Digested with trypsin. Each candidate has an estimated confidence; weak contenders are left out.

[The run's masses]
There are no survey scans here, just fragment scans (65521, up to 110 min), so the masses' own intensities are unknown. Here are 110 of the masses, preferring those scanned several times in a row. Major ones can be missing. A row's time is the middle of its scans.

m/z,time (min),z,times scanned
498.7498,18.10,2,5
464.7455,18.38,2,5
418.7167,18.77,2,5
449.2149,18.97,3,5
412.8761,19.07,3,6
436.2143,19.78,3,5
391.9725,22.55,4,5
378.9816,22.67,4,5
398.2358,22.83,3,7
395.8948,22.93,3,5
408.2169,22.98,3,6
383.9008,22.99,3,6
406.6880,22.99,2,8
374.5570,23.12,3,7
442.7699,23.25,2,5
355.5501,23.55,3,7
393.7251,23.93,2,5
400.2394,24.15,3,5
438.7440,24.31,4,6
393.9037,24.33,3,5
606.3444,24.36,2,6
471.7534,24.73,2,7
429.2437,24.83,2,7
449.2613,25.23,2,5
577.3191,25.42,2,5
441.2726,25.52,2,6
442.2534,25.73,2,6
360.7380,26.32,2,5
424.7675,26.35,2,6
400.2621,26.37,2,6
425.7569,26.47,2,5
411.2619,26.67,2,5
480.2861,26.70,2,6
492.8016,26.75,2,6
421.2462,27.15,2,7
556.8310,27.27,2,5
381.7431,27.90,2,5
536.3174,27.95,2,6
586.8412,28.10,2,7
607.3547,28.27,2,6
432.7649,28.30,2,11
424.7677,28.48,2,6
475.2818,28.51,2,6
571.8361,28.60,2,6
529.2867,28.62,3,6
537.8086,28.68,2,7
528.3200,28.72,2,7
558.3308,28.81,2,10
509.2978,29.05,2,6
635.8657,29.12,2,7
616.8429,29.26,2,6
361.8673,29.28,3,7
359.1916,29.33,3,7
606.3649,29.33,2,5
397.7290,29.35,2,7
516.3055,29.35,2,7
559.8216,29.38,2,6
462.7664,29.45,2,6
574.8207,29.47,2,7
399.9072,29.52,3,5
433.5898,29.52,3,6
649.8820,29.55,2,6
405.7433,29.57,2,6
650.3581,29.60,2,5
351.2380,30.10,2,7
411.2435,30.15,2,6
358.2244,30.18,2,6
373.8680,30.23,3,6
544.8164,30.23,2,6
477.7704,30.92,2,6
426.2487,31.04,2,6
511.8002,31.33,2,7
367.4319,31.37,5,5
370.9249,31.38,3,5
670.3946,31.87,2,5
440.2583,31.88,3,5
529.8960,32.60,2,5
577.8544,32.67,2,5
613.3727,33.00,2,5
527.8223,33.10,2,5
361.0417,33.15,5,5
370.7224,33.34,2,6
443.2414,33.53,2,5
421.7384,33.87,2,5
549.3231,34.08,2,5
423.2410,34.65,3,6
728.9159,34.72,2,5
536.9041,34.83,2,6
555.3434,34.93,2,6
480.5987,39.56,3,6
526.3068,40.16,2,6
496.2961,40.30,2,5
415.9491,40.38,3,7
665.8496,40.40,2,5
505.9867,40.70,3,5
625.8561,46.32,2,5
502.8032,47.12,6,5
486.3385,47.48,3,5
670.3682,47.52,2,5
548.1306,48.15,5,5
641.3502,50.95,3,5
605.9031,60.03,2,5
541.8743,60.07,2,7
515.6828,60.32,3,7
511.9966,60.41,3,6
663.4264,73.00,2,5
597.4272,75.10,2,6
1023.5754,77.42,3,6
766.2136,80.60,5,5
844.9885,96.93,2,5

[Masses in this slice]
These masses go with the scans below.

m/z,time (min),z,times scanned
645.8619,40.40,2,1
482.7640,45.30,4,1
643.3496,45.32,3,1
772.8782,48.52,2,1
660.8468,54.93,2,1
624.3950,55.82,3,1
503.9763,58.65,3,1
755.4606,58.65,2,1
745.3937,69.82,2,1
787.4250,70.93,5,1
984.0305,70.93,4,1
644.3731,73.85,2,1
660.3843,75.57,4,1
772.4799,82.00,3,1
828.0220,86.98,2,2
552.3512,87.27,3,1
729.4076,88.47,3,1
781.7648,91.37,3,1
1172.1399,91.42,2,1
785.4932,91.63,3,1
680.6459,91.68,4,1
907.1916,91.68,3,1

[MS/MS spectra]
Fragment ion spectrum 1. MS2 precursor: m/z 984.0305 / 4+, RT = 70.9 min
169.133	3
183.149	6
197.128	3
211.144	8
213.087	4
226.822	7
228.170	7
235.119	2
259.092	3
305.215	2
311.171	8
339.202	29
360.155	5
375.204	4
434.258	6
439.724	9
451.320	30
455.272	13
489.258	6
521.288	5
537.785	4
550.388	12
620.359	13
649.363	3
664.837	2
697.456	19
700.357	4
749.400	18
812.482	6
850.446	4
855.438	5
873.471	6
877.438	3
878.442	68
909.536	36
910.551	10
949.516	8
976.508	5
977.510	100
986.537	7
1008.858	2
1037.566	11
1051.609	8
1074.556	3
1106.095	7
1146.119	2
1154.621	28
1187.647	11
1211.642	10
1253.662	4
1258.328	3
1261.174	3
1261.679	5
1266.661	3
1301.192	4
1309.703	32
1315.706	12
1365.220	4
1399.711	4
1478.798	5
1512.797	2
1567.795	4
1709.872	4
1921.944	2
Call: [TMTpro]-ESVEEVPLQPVNPHSANRPPVVSDAAPDFVK[TMTpro]
Conf.: high, 99%
Alternative assignments: -
Ion assignments:
VP-CO internal 169.133
PL-CO internal 183.149
VP internal 197.128
PL internal 211.144
PD internal 213.087
PH internal 235.119
EE internal 259.092
tag ion 305.215
PVN internal 311.171
PLQ internal 339.202
PDF internal 360.155
b1 434.258
y1 451.320
y5++ 455.272
b2 521.288
y2 550.388
b3 620.359
PLQPVN internal 649.363
y3 697.456
b4 749.400
y4 812.482
a5 850.446
y22+++ 873.471
b5 878.442
y5 909.536
a6 949.516
b6 977.510
b26+++ 1008.858
y17++ 1037.566
y7 1051.609
b7 1074.556
y18++ 1106.095
y19++ 1154.621
b8 1187.647
y20++ 1211.642
y9 1253.662
y21++ 1261.174
y21++ M+1 1261.679
y22-NH3++ 1301.192
y22++ 1309.703
b9 1315.706
y23-NH3++ 1365.220
y25++ 1478.798
b26++ 1512.797

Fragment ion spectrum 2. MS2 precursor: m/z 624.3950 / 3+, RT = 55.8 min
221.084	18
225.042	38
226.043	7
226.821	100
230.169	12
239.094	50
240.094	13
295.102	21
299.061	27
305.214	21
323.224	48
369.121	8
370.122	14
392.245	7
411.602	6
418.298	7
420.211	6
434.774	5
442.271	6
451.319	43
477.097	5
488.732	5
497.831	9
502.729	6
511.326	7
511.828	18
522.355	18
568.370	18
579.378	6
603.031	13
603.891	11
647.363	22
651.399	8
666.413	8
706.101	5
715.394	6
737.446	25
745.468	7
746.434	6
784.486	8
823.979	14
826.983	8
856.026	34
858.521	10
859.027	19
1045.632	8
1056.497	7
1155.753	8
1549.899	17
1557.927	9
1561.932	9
Call: unidentified

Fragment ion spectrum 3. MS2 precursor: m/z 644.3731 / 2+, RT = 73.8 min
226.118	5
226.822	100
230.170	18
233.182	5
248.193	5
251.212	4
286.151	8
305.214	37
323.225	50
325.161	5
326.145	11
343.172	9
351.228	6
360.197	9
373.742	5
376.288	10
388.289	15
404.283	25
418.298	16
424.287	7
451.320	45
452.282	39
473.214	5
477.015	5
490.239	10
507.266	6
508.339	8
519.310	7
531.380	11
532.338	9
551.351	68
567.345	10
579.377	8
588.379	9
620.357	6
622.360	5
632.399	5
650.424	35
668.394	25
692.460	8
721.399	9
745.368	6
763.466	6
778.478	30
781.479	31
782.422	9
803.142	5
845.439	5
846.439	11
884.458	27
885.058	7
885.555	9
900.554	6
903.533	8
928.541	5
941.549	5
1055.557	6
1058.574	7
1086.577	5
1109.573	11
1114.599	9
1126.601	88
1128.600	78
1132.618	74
Call: [TMTpro]-VYTLFGQR
Conf.: high, 99%
Alternative assignments: -
Ion assignments:
y2-NH3 286.151
tag ion 305.214
y3-NH3 343.172
y3 360.197
a1 376.288
b1 404.283
y4-NH3 490.239
y4 507.266
b2 567.345
y5 620.357
b3 668.394
y6 721.399
b4-H2O 763.466
b4 781.479
y7 884.458
a5 900.554
b5 928.541

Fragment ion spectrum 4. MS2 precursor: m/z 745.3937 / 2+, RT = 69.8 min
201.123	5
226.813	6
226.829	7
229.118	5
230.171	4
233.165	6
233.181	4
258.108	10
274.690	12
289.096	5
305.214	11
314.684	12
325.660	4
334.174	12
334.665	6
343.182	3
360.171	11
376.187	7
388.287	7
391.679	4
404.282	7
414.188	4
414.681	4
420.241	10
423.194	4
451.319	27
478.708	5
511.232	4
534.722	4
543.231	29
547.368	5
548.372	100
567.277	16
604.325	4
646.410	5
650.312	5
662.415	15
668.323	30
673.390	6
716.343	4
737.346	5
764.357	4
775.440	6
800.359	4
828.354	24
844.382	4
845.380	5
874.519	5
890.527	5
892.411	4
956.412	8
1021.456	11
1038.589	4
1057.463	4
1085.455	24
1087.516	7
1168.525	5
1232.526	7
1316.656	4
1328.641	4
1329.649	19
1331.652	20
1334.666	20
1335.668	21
Call: [TMTpro]-VLEEVYYDR
Conf.: fairly high, 90%
Alternative assignments: -
Ion assignments:
tag ion 305.214
b1 404.282
y7-NH3++ 478.708
b3 646.410
y6 844.382
b5 874.519

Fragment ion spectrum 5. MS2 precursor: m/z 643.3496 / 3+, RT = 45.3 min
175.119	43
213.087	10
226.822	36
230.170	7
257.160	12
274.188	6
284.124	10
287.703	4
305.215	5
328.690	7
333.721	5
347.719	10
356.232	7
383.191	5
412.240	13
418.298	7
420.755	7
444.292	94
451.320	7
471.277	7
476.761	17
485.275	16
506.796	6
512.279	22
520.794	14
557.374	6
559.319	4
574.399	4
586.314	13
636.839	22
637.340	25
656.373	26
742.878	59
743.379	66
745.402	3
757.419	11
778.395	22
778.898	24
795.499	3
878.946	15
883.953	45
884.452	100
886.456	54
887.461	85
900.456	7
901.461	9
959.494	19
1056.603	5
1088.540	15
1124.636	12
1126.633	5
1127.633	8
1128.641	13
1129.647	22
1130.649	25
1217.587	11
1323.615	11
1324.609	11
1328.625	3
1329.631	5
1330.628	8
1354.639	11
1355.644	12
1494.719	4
Call: [TMTpro]-LRHEEAMTPDAVVR
Conf.: high, 99%
Alternative assignments: -
Ion assignments:
y1 175.119
PD internal 213.087
y2-NH3 257.160
y2 274.188
PDA internal 284.124
b2++ 287.703
tag ion 305.215
y6++ 328.690
b3-NH3++ 347.719
b3++ 356.232
PDAV internal 383.191
b4-NH3++ 412.240
b1 418.298
b4++ 420.755
y4 444.292
b5-NH3++ 476.761
b5++ 485.275
b6-NH3++ 512.279
b6++ 520.794
b2-NH3 557.374
y5 559.319
b2 574.399
b7++ 586.314
b8++ 636.839
parent-H2O+++ 637.340
y6 656.373
b10++ 742.878
b10++ M+1 743.379
y7 757.419
b11++ 778.395
b11++ M+1 778.898
y9 959.494
y10 1088.540
y11 1217.587
y12 1354.639
y12 M+1 1355.644

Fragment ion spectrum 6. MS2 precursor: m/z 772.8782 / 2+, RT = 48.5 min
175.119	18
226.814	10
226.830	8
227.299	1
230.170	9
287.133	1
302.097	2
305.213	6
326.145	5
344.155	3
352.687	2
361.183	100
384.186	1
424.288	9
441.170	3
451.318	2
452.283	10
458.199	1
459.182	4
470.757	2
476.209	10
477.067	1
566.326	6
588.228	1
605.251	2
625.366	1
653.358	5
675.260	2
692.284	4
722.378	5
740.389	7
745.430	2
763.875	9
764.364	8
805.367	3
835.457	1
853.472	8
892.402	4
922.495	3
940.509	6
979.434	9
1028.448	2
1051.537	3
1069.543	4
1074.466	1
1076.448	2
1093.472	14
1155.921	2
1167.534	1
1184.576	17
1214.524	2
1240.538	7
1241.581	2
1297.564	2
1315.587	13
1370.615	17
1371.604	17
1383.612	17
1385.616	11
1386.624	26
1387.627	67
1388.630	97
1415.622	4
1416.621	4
Call: [TMTpro]-FNSSLSEDGQ[Deamidated]R
Conf.: high, 99%
Alternative assignments: -
Ion assignments:
y1 175.119
y2-NH3 287.133
EDG internal 302.097
tag ion 305.213
y3-NH3 344.155
y3 361.183
a1 424.288
b1 452.283
y4-H2O 458.199
y4-NH3 459.182
y4 476.209
b2 566.326
y5-NH3 588.228
y5 605.251
a3 625.366
b3 653.358
y6-NH3 675.260
y6 692.284
b4-H2O 722.378
b4 740.389
parent-H2O++ 763.875
parent-NH3++ 764.364
y7 805.367
b5-H2O 835.457
b5 853.472
y8 892.402
b6-H2O 922.495
b6 940.509
y9 979.434
b7-H2O 1051.537
b7 1069.543
y10-NH3 1076.448
y10 1093.472
b8-NH3 1167.534
b8 1184.576
b9 1241.581

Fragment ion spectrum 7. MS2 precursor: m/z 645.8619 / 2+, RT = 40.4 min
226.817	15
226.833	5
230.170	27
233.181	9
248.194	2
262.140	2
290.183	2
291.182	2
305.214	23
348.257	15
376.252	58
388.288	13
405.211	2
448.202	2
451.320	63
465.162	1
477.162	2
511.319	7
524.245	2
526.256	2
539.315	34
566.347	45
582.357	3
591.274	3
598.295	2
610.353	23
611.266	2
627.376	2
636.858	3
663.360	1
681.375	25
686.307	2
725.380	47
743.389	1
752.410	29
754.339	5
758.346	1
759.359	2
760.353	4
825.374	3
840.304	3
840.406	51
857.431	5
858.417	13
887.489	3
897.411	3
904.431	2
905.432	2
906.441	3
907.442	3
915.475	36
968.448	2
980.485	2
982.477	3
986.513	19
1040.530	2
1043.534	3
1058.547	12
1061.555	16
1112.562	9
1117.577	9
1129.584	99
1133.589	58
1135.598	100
Call: not identified

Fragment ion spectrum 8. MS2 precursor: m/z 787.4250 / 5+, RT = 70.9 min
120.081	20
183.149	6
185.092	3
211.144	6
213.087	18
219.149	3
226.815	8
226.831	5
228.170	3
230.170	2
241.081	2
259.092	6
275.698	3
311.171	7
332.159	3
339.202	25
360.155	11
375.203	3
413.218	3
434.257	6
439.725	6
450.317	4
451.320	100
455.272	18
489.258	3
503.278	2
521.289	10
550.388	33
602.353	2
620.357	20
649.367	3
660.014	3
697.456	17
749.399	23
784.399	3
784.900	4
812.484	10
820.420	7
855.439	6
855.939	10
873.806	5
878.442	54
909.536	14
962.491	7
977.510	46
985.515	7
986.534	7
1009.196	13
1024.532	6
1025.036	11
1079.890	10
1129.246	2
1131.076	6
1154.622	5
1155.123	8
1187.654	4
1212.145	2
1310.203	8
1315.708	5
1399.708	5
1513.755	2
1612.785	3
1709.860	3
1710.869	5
Same neutral mass as scan 1, at another charge and at about the same time. Shared peaks include scan 1's b9, y1, y2, y3, y4, y5, y5++ and y19++.
Call: [TMTpro]-ESVEEVPLQPVNPHSANRPPVVSDAAPDFVK[TMTpro]
Conf.: fairly high, 90%
Alternative assignments: -
Ion assignments:
F immonium 120.081
PL-CO internal 183.149
PD-CO internal 185.092
PL internal 211.144
PD internal 213.087
EE-H2O internal 241.081
EE internal 259.092
y2++ 275.698
PVN internal 311.171
PLQ internal 339.202
PDF internal 360.155
b1 434.257
y1 451.320
y5++ 455.272
b2-H2O 503.278
b2 521.289
y2 550.388
b3-H2O 602.353
b3 620.357
PLQPVN internal 649.367
y3 697.456
b4 749.399
y4 812.484
b5 878.442
y5 909.536
b6 977.510
y19++ 1154.622
y19++ M+1 1155.123
b8 1187.654
b9 1315.708

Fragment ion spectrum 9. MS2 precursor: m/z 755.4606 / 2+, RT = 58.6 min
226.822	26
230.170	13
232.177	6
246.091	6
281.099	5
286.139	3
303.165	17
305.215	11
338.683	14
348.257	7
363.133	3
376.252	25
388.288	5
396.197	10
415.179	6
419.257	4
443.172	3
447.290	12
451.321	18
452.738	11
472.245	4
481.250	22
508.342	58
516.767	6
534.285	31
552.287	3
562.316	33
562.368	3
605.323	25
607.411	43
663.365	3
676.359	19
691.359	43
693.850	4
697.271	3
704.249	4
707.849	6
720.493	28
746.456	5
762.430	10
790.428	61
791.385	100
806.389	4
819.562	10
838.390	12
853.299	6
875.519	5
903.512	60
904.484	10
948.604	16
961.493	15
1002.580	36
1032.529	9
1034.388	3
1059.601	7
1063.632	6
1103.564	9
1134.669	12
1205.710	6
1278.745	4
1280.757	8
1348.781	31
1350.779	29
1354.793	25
Call: [TMTpro]-AADEVIVGK[TMTpro]
Conf.: high, 99%
Alternative assignments: -
Ion assignments:
tag ion 305.215
a1 348.257
b1 376.252
ADEV internal 415.179
b2 447.290
y1 451.321
y2 508.342
b3 562.316
y3 607.411
a4 663.365
b4 691.359
y4 720.493
parent-H2O++ 746.456
a5 762.430
b5 790.428
y5 819.562
a6 875.519
b6 903.512
y6 948.604
b7 1002.580
b8 1059.601
y7 1063.632
y8 1134.669

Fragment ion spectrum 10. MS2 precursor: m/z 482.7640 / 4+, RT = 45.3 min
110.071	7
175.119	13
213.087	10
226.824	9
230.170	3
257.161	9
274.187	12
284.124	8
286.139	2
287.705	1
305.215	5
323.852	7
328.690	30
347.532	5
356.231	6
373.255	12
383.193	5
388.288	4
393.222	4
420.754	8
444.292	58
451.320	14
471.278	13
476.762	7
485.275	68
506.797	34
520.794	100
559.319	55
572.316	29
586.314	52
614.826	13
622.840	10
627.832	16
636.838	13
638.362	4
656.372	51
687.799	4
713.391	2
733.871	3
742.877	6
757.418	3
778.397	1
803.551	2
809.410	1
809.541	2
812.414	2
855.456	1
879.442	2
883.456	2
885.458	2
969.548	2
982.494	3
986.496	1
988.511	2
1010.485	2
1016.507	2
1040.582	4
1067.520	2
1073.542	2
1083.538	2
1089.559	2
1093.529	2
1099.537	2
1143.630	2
The same neutral mass as scan 5, in a different charge state and at about the same time. The peaks in common include that scan's b11++, y1, y2, y4, y5, y6, y6++ and y7.
Call: [TMTpro]-LRHEEAMTPDAVVR
Conf.: high, 99%
Alternative assignments: -
Ion assignments:
H immonium 110.071
y1 175.119
PD internal 213.087
y2-NH3 257.161
y2 274.187
PDA internal 284.124
DAV internal 286.139
b2++ 287.705
tag ion 305.215
b5+++ 323.852
y6++ 328.690
b6+++ 347.532
b3++ 356.231
y3 373.255
PDAV internal 383.193
b4++ 420.754
y4 444.292
b5-NH3++ 476.762
b5++ 485.275
b6++ 520.794
y5 559.319
b7++ 586.314
b8-H2O++ 627.832
b8++ 636.838
y6-H2O 638.362
y6 656.372
b10-H2O++ 733.871
b10++ 742.877
y7 757.418
b11++ 778.397
b5 969.548
b6 1040.582

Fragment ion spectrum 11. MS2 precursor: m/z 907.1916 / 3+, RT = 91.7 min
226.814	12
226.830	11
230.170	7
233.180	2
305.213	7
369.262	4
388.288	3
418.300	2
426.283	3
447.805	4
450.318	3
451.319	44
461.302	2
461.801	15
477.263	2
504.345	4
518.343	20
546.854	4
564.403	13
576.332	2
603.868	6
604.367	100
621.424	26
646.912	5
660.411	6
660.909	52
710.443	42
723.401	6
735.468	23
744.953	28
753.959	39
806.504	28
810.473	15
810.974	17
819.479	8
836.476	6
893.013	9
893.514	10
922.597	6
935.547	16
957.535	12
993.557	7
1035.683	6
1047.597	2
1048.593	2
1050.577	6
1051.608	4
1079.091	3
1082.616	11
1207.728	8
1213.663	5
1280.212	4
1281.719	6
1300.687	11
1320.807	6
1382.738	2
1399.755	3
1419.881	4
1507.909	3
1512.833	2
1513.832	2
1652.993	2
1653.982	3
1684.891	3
Call: [TMTpro]-K[TMTpro]NAIGDIVSMFEANGLK[TMTpro]
Conf.: high, 99%
Alternative assignments: -
Ion assignments:
tag ion 305.213
b1++ 369.262
b2++ 426.283
y1 451.319
b3++ 461.801
b4++ 518.343
b5++ 546.854
y2 564.403
b6++ 604.367
y3 621.424
b7++ 660.909
b8++ 710.443
y4 735.468
b9-H2O++ 744.953
b9++ 753.959
y5 806.504
b10-H2O++ 810.473
b10-NH3++ 810.974
b10++ 819.479
b11++ 893.013
b11++ M+1 893.514
b3 922.597
y6 935.547
b12++ 957.535
b4 1035.683
y7 1082.616
b6 1207.728
y8 1213.663
y9 1300.687
b7 1320.807
y10-NH3 1382.738
y10 1399.755
b8 1419.881
y11 1512.833
y11 M+1 1513.832
y13 1684.891

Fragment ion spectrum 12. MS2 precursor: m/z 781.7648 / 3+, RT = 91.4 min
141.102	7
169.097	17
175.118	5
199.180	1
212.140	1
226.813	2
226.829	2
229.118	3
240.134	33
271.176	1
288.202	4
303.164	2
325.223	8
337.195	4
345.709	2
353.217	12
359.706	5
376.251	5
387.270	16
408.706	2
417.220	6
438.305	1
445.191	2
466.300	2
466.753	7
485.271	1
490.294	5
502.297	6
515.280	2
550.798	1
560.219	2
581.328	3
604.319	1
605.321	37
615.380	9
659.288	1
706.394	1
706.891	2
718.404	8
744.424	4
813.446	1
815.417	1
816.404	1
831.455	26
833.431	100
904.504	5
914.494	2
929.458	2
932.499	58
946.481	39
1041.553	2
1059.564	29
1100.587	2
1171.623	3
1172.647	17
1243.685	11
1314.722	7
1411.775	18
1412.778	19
Call: [TMTpro]-ANDIDVPAALIDSEIDVLR
Conf.: high, 99%
Alternative assignments: -
Ion assignments:
PA-CO internal 141.102
PA internal 169.097
y1 175.118
DI internal 229.118
PAA internal 240.134
y2-NH3 271.176
y2 288.202
PAAL internal 353.217
b1 376.251
y3 387.270
IDSE internal 445.191
PAALI internal 466.300
y4-NH3 485.271
b2 490.294
y4 502.297
PAALID internal 581.328
b3 605.321
y5 615.380
y13++ 706.394
y13++ M+1 706.891
b4 718.404
y6 744.424
y15++ 813.446
b5-H2O 815.417
b5-NH3 816.404
y7 831.455
b5 833.431
a6 904.504
b6-H2O 914.494
y8-NH3 929.458
b6 932.499
y8 946.481
y9-H2O 1041.553
y9 1059.564
b8 1100.587
b9 1171.623
y10 1172.647
y11 1243.685
y12 1314.722
y13 1411.775
y13 M+1 1412.778

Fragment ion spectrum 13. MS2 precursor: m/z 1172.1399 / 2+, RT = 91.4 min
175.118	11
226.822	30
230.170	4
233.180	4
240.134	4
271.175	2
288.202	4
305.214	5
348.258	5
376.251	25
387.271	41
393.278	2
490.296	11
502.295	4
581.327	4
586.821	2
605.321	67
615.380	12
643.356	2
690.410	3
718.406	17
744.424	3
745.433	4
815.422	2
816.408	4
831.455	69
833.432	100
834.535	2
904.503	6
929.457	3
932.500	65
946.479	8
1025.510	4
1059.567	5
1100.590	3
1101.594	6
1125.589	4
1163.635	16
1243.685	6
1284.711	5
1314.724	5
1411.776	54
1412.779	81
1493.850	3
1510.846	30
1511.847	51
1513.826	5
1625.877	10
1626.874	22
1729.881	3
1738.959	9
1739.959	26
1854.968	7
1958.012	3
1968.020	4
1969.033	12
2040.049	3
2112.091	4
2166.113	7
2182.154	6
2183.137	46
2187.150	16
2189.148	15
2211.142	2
Same neutral mass as scan 12, in a different charge state and at about the same time. The peaks in common include scan 12's y5, y6, y7, y8, y9, y11, y12 and y13.
Call: [TMTpro]-ANDIDVPAALIDSEIDVLR
Conf.: high, 99%
Alternative assignments: -
Ion assignments:
y1 175.118
PAA internal 240.134
y2-NH3 271.175
y2 288.202
tag ion 305.214
a1 348.258
b1 376.251
y3 387.271
b2 490.296
y4 502.295
PAALID internal 581.327
b3 605.321
y5 615.380
a4 690.410
b4 718.406
y6 744.424
b5-H2O 815.422
b5-NH3 816.408
y7 831.455
b5 833.432
a6 904.503
y8-NH3 929.457
b6 932.500
y8 946.479
y9 1059.567
b8 1100.590
parent-NH3++ 1163.635
y11 1243.685
b10 1284.711
y12 1314.724
y13 1411.776
y13 M+1 1412.779
y14 1510.846
y14 M+1 1511.847
y15 1625.877
y16 1738.959
y18 1968.020

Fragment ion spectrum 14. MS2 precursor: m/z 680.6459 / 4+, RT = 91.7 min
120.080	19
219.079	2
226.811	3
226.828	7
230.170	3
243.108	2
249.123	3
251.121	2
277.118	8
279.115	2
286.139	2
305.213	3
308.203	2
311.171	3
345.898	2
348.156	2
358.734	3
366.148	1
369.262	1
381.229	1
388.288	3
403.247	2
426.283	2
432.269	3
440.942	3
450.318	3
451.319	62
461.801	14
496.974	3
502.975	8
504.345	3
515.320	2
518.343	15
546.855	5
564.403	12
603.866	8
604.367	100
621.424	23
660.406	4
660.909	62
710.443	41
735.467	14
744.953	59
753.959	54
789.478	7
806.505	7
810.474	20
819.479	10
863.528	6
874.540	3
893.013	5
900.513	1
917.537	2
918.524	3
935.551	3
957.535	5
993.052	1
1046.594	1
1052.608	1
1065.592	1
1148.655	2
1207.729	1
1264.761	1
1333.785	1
The same neutral mass as scan 11, in a different charge state and at about the same time. The peaks in common include scan 11's b11++, b12++, y1, y2, y3, y4, y5 and y6.
Call: [TMTpro]-K[TMTpro]NAIGDIVSMFEANGLK[TMTpro]
Conf.: high, 99%
Alternative assignments: -
Ion assignments:
F immonium 120.080
SM internal 219.079
ANG internal 243.108
FE-CO internal 249.123
MF-CO internal 251.121
FE internal 277.118
MF internal 279.115
IGD internal 286.139
tag ion 305.213
FEA internal 348.156
SMF internal 366.148
b1++ 369.262
b2++ 426.283
y1 451.319
b3++ 461.801
b4++ 518.343
b5++ 546.855
y2 564.403
b6++ 604.367
y3 621.424
b7++ 660.909
b8++ 710.443
y4 735.467
b9-H2O++ 744.953
b9++ 753.959
y5-NH3 789.478
y5 806.505
b10-H2O++ 810.474
b10++ 819.479
b11++ 893.013
y6-H2O 917.537
y6-NH3 918.524
y6 935.551
b12++ 957.535
b13++ 993.052
y7-NH3 1065.592
b6 1207.729

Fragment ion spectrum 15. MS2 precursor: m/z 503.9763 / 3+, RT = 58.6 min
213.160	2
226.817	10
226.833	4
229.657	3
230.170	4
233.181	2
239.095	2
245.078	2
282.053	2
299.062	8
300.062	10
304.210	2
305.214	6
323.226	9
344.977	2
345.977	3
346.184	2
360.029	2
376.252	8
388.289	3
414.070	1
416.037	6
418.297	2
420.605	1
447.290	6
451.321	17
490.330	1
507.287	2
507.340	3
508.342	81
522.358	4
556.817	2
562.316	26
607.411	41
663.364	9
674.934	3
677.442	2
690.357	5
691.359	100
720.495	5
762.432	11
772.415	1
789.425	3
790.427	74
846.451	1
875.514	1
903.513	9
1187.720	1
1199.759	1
Same neutral mass as scan 9, at another charge and at about the same time. The peaks in common include scan 9's b3, b4, b5, b6, y1, y2, y3 and y4.
Call: [TMTpro]-AADEVIVGK[TMTpro]
Conf.: high, 99%
Alternative assignments: -
Ion assignments:
VI internal 213.160
DE internal 245.078
y3++ 304.210
tag ion 305.214
b1 376.252
b2 447.290
y1 451.321
y2-H2O 490.330
y2 508.342
b3 562.316
y3 607.411
a4 663.364
b4 691.359
y4 720.495
a5 762.432
b5-H2O 772.415
b5 790.427
a6 875.514
b6 903.513

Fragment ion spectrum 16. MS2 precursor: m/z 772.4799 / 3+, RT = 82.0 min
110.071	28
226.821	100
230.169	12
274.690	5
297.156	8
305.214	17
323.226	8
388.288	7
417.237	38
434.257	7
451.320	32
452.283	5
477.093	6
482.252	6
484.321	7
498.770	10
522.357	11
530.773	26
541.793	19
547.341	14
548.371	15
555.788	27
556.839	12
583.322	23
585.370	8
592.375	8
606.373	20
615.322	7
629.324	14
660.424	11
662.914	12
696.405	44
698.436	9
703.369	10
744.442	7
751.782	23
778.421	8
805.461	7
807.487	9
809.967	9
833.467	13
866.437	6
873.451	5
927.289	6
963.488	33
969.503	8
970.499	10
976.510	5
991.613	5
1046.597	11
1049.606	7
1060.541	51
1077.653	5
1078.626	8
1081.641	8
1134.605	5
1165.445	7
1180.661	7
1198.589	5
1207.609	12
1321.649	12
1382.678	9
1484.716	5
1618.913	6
Call: [TMTpro]-FK[TMTpro]NNVLALGDLAK[TMTpro]
Conf.: fairly high, 90%
Alternative assignments: -
Ion assignments:
tag ion 305.214
y1 451.320
b1 452.283
y2 522.357
b4++ 556.839
b5++ 606.373
b6++ 662.914
b7++ 698.436
y5 807.487
y7 991.613
Likely interfering peptide: [TMTpro]-FMLHYNFPPYSVGEVGR (3+), giving b2 583.322, b3 696.405, y7 703.369, b4 833.467, y8 866.437, y9 963.488, y10 1060.541, y11 1207.609, y12 1321.649, y13 1484.716

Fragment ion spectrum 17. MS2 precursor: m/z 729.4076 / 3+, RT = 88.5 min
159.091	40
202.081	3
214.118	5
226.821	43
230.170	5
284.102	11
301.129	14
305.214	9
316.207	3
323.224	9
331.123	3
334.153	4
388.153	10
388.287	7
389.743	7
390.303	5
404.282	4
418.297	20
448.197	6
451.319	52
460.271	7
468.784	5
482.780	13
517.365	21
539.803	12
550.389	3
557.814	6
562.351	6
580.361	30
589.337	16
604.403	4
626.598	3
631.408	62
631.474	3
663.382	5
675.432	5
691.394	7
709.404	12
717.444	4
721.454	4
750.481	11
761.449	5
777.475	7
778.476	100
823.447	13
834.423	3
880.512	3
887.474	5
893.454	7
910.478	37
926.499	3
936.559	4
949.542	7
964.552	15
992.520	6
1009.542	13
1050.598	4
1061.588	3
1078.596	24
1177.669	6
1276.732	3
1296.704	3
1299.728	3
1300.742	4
Call: [TMTpro]-IVNFWNVVSNEEK[TMTpro]
Conf.: high, 99%
Alternative assignments: -
Ion assignments:
W immonium 159.091
SN internal 202.081
VN internal 214.118
WN internal 301.129
tag ion 305.214
SNE internal 331.123
FW internal 334.153
a1 390.303
b1 418.297
NFW internal 448.197
y1 451.319
b2 517.365
y2-H2O 562.351
y2 580.361
b3 631.408
y3-H2O 691.394
y3 709.404
a4 750.481
b4-NH3 761.449
b4 778.476
y4 823.447
y5-NH3 893.454
y5 910.478
a5 936.559
b5 964.552
y6-NH3 992.520
y6 1009.542
a6 1050.598
b6 1078.596
b7 1177.669
b8 1276.732

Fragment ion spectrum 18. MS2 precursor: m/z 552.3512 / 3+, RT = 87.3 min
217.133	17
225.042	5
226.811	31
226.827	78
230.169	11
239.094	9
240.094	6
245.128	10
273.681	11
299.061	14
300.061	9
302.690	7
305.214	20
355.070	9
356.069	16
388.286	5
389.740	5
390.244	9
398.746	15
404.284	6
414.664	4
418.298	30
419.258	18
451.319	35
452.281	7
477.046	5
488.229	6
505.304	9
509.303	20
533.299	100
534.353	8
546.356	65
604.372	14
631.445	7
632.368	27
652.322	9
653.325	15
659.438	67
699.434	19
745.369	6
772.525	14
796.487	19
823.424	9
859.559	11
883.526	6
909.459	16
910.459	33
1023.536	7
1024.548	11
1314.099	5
Call: [TMTpro]-LQLLSPFTK[TMTpro]
Conf.: high, 99%
Alternative assignments: -
Ion assignments:
tag ion 305.214
y4-H2O++ 389.740
y4++ 398.746
b1 418.298
y1 451.319
y2-H2O 534.353
b2 546.356
a3 631.445
b3 659.438
y3 699.434
b4 772.525
y4 796.487
b5 859.559
y5 883.526

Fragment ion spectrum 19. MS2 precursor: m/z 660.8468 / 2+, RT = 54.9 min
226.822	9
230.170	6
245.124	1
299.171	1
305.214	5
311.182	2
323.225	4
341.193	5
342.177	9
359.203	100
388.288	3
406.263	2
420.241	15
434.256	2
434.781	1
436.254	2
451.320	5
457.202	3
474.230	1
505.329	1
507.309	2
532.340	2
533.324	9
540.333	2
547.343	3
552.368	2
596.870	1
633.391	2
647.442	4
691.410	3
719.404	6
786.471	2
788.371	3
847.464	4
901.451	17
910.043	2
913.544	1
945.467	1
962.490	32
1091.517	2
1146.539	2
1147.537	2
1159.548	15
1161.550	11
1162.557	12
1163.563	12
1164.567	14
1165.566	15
Call: [TMTpro]-DIWQDPSR
Conf.: high, 98%
Alternative assignments: -
Ion assignments:
y2-NH3 245.124
tag ion 305.214
y3-H2O 341.193
y3-NH3 342.177
y3 359.203
b1 420.241
y4-NH3 457.202
y4 474.230
a2 505.329
b2 533.324
a3 691.410
b3 719.404
y6 788.371
b4 847.464
y7 901.451
b5-NH3 945.467
b5 962.490

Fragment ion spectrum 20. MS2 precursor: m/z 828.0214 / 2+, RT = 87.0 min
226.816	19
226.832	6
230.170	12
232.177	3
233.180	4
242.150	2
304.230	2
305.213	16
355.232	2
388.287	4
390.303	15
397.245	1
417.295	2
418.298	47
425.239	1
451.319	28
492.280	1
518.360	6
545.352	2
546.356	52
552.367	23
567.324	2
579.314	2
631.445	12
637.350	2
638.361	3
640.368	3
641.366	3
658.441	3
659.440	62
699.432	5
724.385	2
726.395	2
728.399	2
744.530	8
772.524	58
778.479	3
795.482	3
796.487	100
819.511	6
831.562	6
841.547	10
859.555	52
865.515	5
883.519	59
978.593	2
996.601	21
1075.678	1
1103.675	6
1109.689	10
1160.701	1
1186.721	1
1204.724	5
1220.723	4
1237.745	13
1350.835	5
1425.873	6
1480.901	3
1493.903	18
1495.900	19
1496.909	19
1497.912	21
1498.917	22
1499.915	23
The same neutral mass as scan 18, in a different charge state and at about the same time. Recurring here: that scan's b2, b3, b4, b5, y1, y3, y4 and y5.
Call: [TMTpro]-LQLLSPFTK[TMTpro]
Conf.: high, 99%
Alternative assignments: -
Ion assignments:
QL internal 242.150
tag ion 305.213
QLL internal 355.232
a1 390.303
b1 418.298
y1 451.319
a2 518.360
b2 546.356
y2 552.367
a3 631.445
b3 659.440
y3 699.432
a4 744.530
b4 772.524
y4-H2O 778.479
y4 796.487
parent-NH3++ 819.511
a5 831.562
b5-H2O 841.547
b5 859.555
y5-H2O 865.515
y5 883.519
y6-H2O 978.593
y6 996.601
a7 1075.678
b7 1103.675
y7 1109.689
b8-H2O 1186.721
b8 1204.724
y8-NH3 1220.723
y8 1237.745

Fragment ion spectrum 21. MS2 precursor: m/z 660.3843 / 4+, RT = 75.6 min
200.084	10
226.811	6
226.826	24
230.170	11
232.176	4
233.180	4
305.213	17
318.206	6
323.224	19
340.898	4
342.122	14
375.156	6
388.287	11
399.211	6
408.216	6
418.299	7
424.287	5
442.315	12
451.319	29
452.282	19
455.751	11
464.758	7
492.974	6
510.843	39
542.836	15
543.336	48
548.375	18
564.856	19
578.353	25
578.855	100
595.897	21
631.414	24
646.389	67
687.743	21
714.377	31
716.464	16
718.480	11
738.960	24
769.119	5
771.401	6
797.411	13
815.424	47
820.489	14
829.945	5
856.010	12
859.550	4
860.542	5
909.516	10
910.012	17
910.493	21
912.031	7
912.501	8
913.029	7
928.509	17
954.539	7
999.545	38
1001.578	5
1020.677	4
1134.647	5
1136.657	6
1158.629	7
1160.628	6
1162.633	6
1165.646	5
Call: [TMTpro]-FFDTLAYSQAAVHK[TMTpro]K[TMTpro]
Conf.: high, 99%
Alternative assignments: -
Ion assignments:
tag ion 305.213
y3+++ 340.898
a1 424.287
y2++ 442.315
y1 451.319
b1 452.282
y8+++ 492.974
y3++ 510.843
y5++ 595.897
y6++ 631.414
b3 714.377
y8++ 738.960
b4-H2O 797.411
b4 815.424
y9++ 820.489
y10++ 856.010
b5-H2O 910.493
b5 928.509
b6 999.545
y3 1020.677

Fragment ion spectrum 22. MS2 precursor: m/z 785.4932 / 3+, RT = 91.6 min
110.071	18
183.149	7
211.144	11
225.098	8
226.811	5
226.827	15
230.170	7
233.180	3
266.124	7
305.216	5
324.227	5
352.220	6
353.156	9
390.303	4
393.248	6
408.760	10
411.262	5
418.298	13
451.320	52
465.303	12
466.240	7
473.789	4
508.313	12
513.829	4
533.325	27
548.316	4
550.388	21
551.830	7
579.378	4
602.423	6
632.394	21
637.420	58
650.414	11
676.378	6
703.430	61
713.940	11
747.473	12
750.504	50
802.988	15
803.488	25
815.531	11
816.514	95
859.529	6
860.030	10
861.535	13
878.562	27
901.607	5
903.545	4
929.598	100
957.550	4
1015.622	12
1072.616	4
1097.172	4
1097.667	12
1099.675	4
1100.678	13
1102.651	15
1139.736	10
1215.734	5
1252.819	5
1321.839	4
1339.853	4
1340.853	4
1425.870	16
Call: [TMTpro]-LDVALLPLLSHQLSVK[TMTpro]
Conf.: high, 99%
Alternative assignments: -
Ion assignments:
H immonium 110.071
LP-CO internal 183.149
LP internal 211.144
SH internal 225.098
HQ internal 266.124
tag ion 305.216
LLP internal 324.227
SHQ internal 353.156
a1 390.303
PLLS internal 411.262
b1 418.298
y1 451.320
LSHQ internal 466.240
y6++ 508.313
b2 533.325
PLLSH internal 548.316
y2 550.388
y7++ 551.830
b3 632.394
y3 637.420
PLLSHQ internal 676.378
b4 703.430
y4 750.504
b12++ 802.988
b12++ M+1 803.488
b5 816.514
b13++ 859.529
b13++ M+1 860.030
y5-NH3 861.535
y5 878.562
a6 901.607
b6 929.598
y6 1015.622
y7 1102.651
b8 1139.736
y8 1215.734
b9 1252.819
b10-H2O 1321.839
b10 1339.853
b10 M+1 1340.853
y10 1425.870

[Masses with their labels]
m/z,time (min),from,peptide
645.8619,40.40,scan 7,unknown
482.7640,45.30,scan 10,[TMTpro]-LRHEEAMTPDAVVR
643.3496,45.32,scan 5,[TMTpro]-LRHEEAMTPDAVVR
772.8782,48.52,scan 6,[TMTpro]-FNSSLSEDGQ[Deamidated]R
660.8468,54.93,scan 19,[TMTpro]-DIWQDPSR
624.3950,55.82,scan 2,unknown
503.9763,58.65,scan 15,[TMTpro]-AADEVIVGK[TMTpro]
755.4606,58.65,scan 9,[TMTpro]-AADEVIVGK[TMTpro]
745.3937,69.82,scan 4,[TMTpro]-VLEEVYYDR
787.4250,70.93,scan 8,[TMTpro]-ESVEEVPLQPVNPHSANRPPVVSDAAPDFVK[TMTpro]
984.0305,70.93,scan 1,[TMTpro]-ESVEEVPLQPVNPHSANRPPVVSDAAPDFVK[TMTpro]
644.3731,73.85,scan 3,[TMTpro]-VYTLFGQR
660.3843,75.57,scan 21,[TMTpro]-FFDTLAYSQAAVHK[TMTpro]K[TMTpro]
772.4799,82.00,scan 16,[TMTpro]-FK[TMTpro]NNVLALGDLAK[TMTpro]
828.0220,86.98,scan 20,[TMTpro]-LQLLSPFTK[TMTpro]
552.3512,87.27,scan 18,[TMTpro]-LQLLSPFTK[TMTpro]
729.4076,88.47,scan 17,[TMTpro]-IVNFWNVVSNEEK[TMTpro]
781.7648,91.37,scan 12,[TMTpro]-ANDIDVPAALIDSEIDVLR
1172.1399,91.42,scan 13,[TMTpro]-ANDIDVPAALIDSEIDVLR
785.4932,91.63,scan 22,[TMTpro]-LDVALLPLLSHQLSVK[TMTpro]
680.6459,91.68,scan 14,[TMTpro]-K[TMTpro]NAIGDIVSMFEANGLK[TMTpro]
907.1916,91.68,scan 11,[TMTpro]-K[TMTpro]NAIGDIVSMFEANGLK[TMTpro]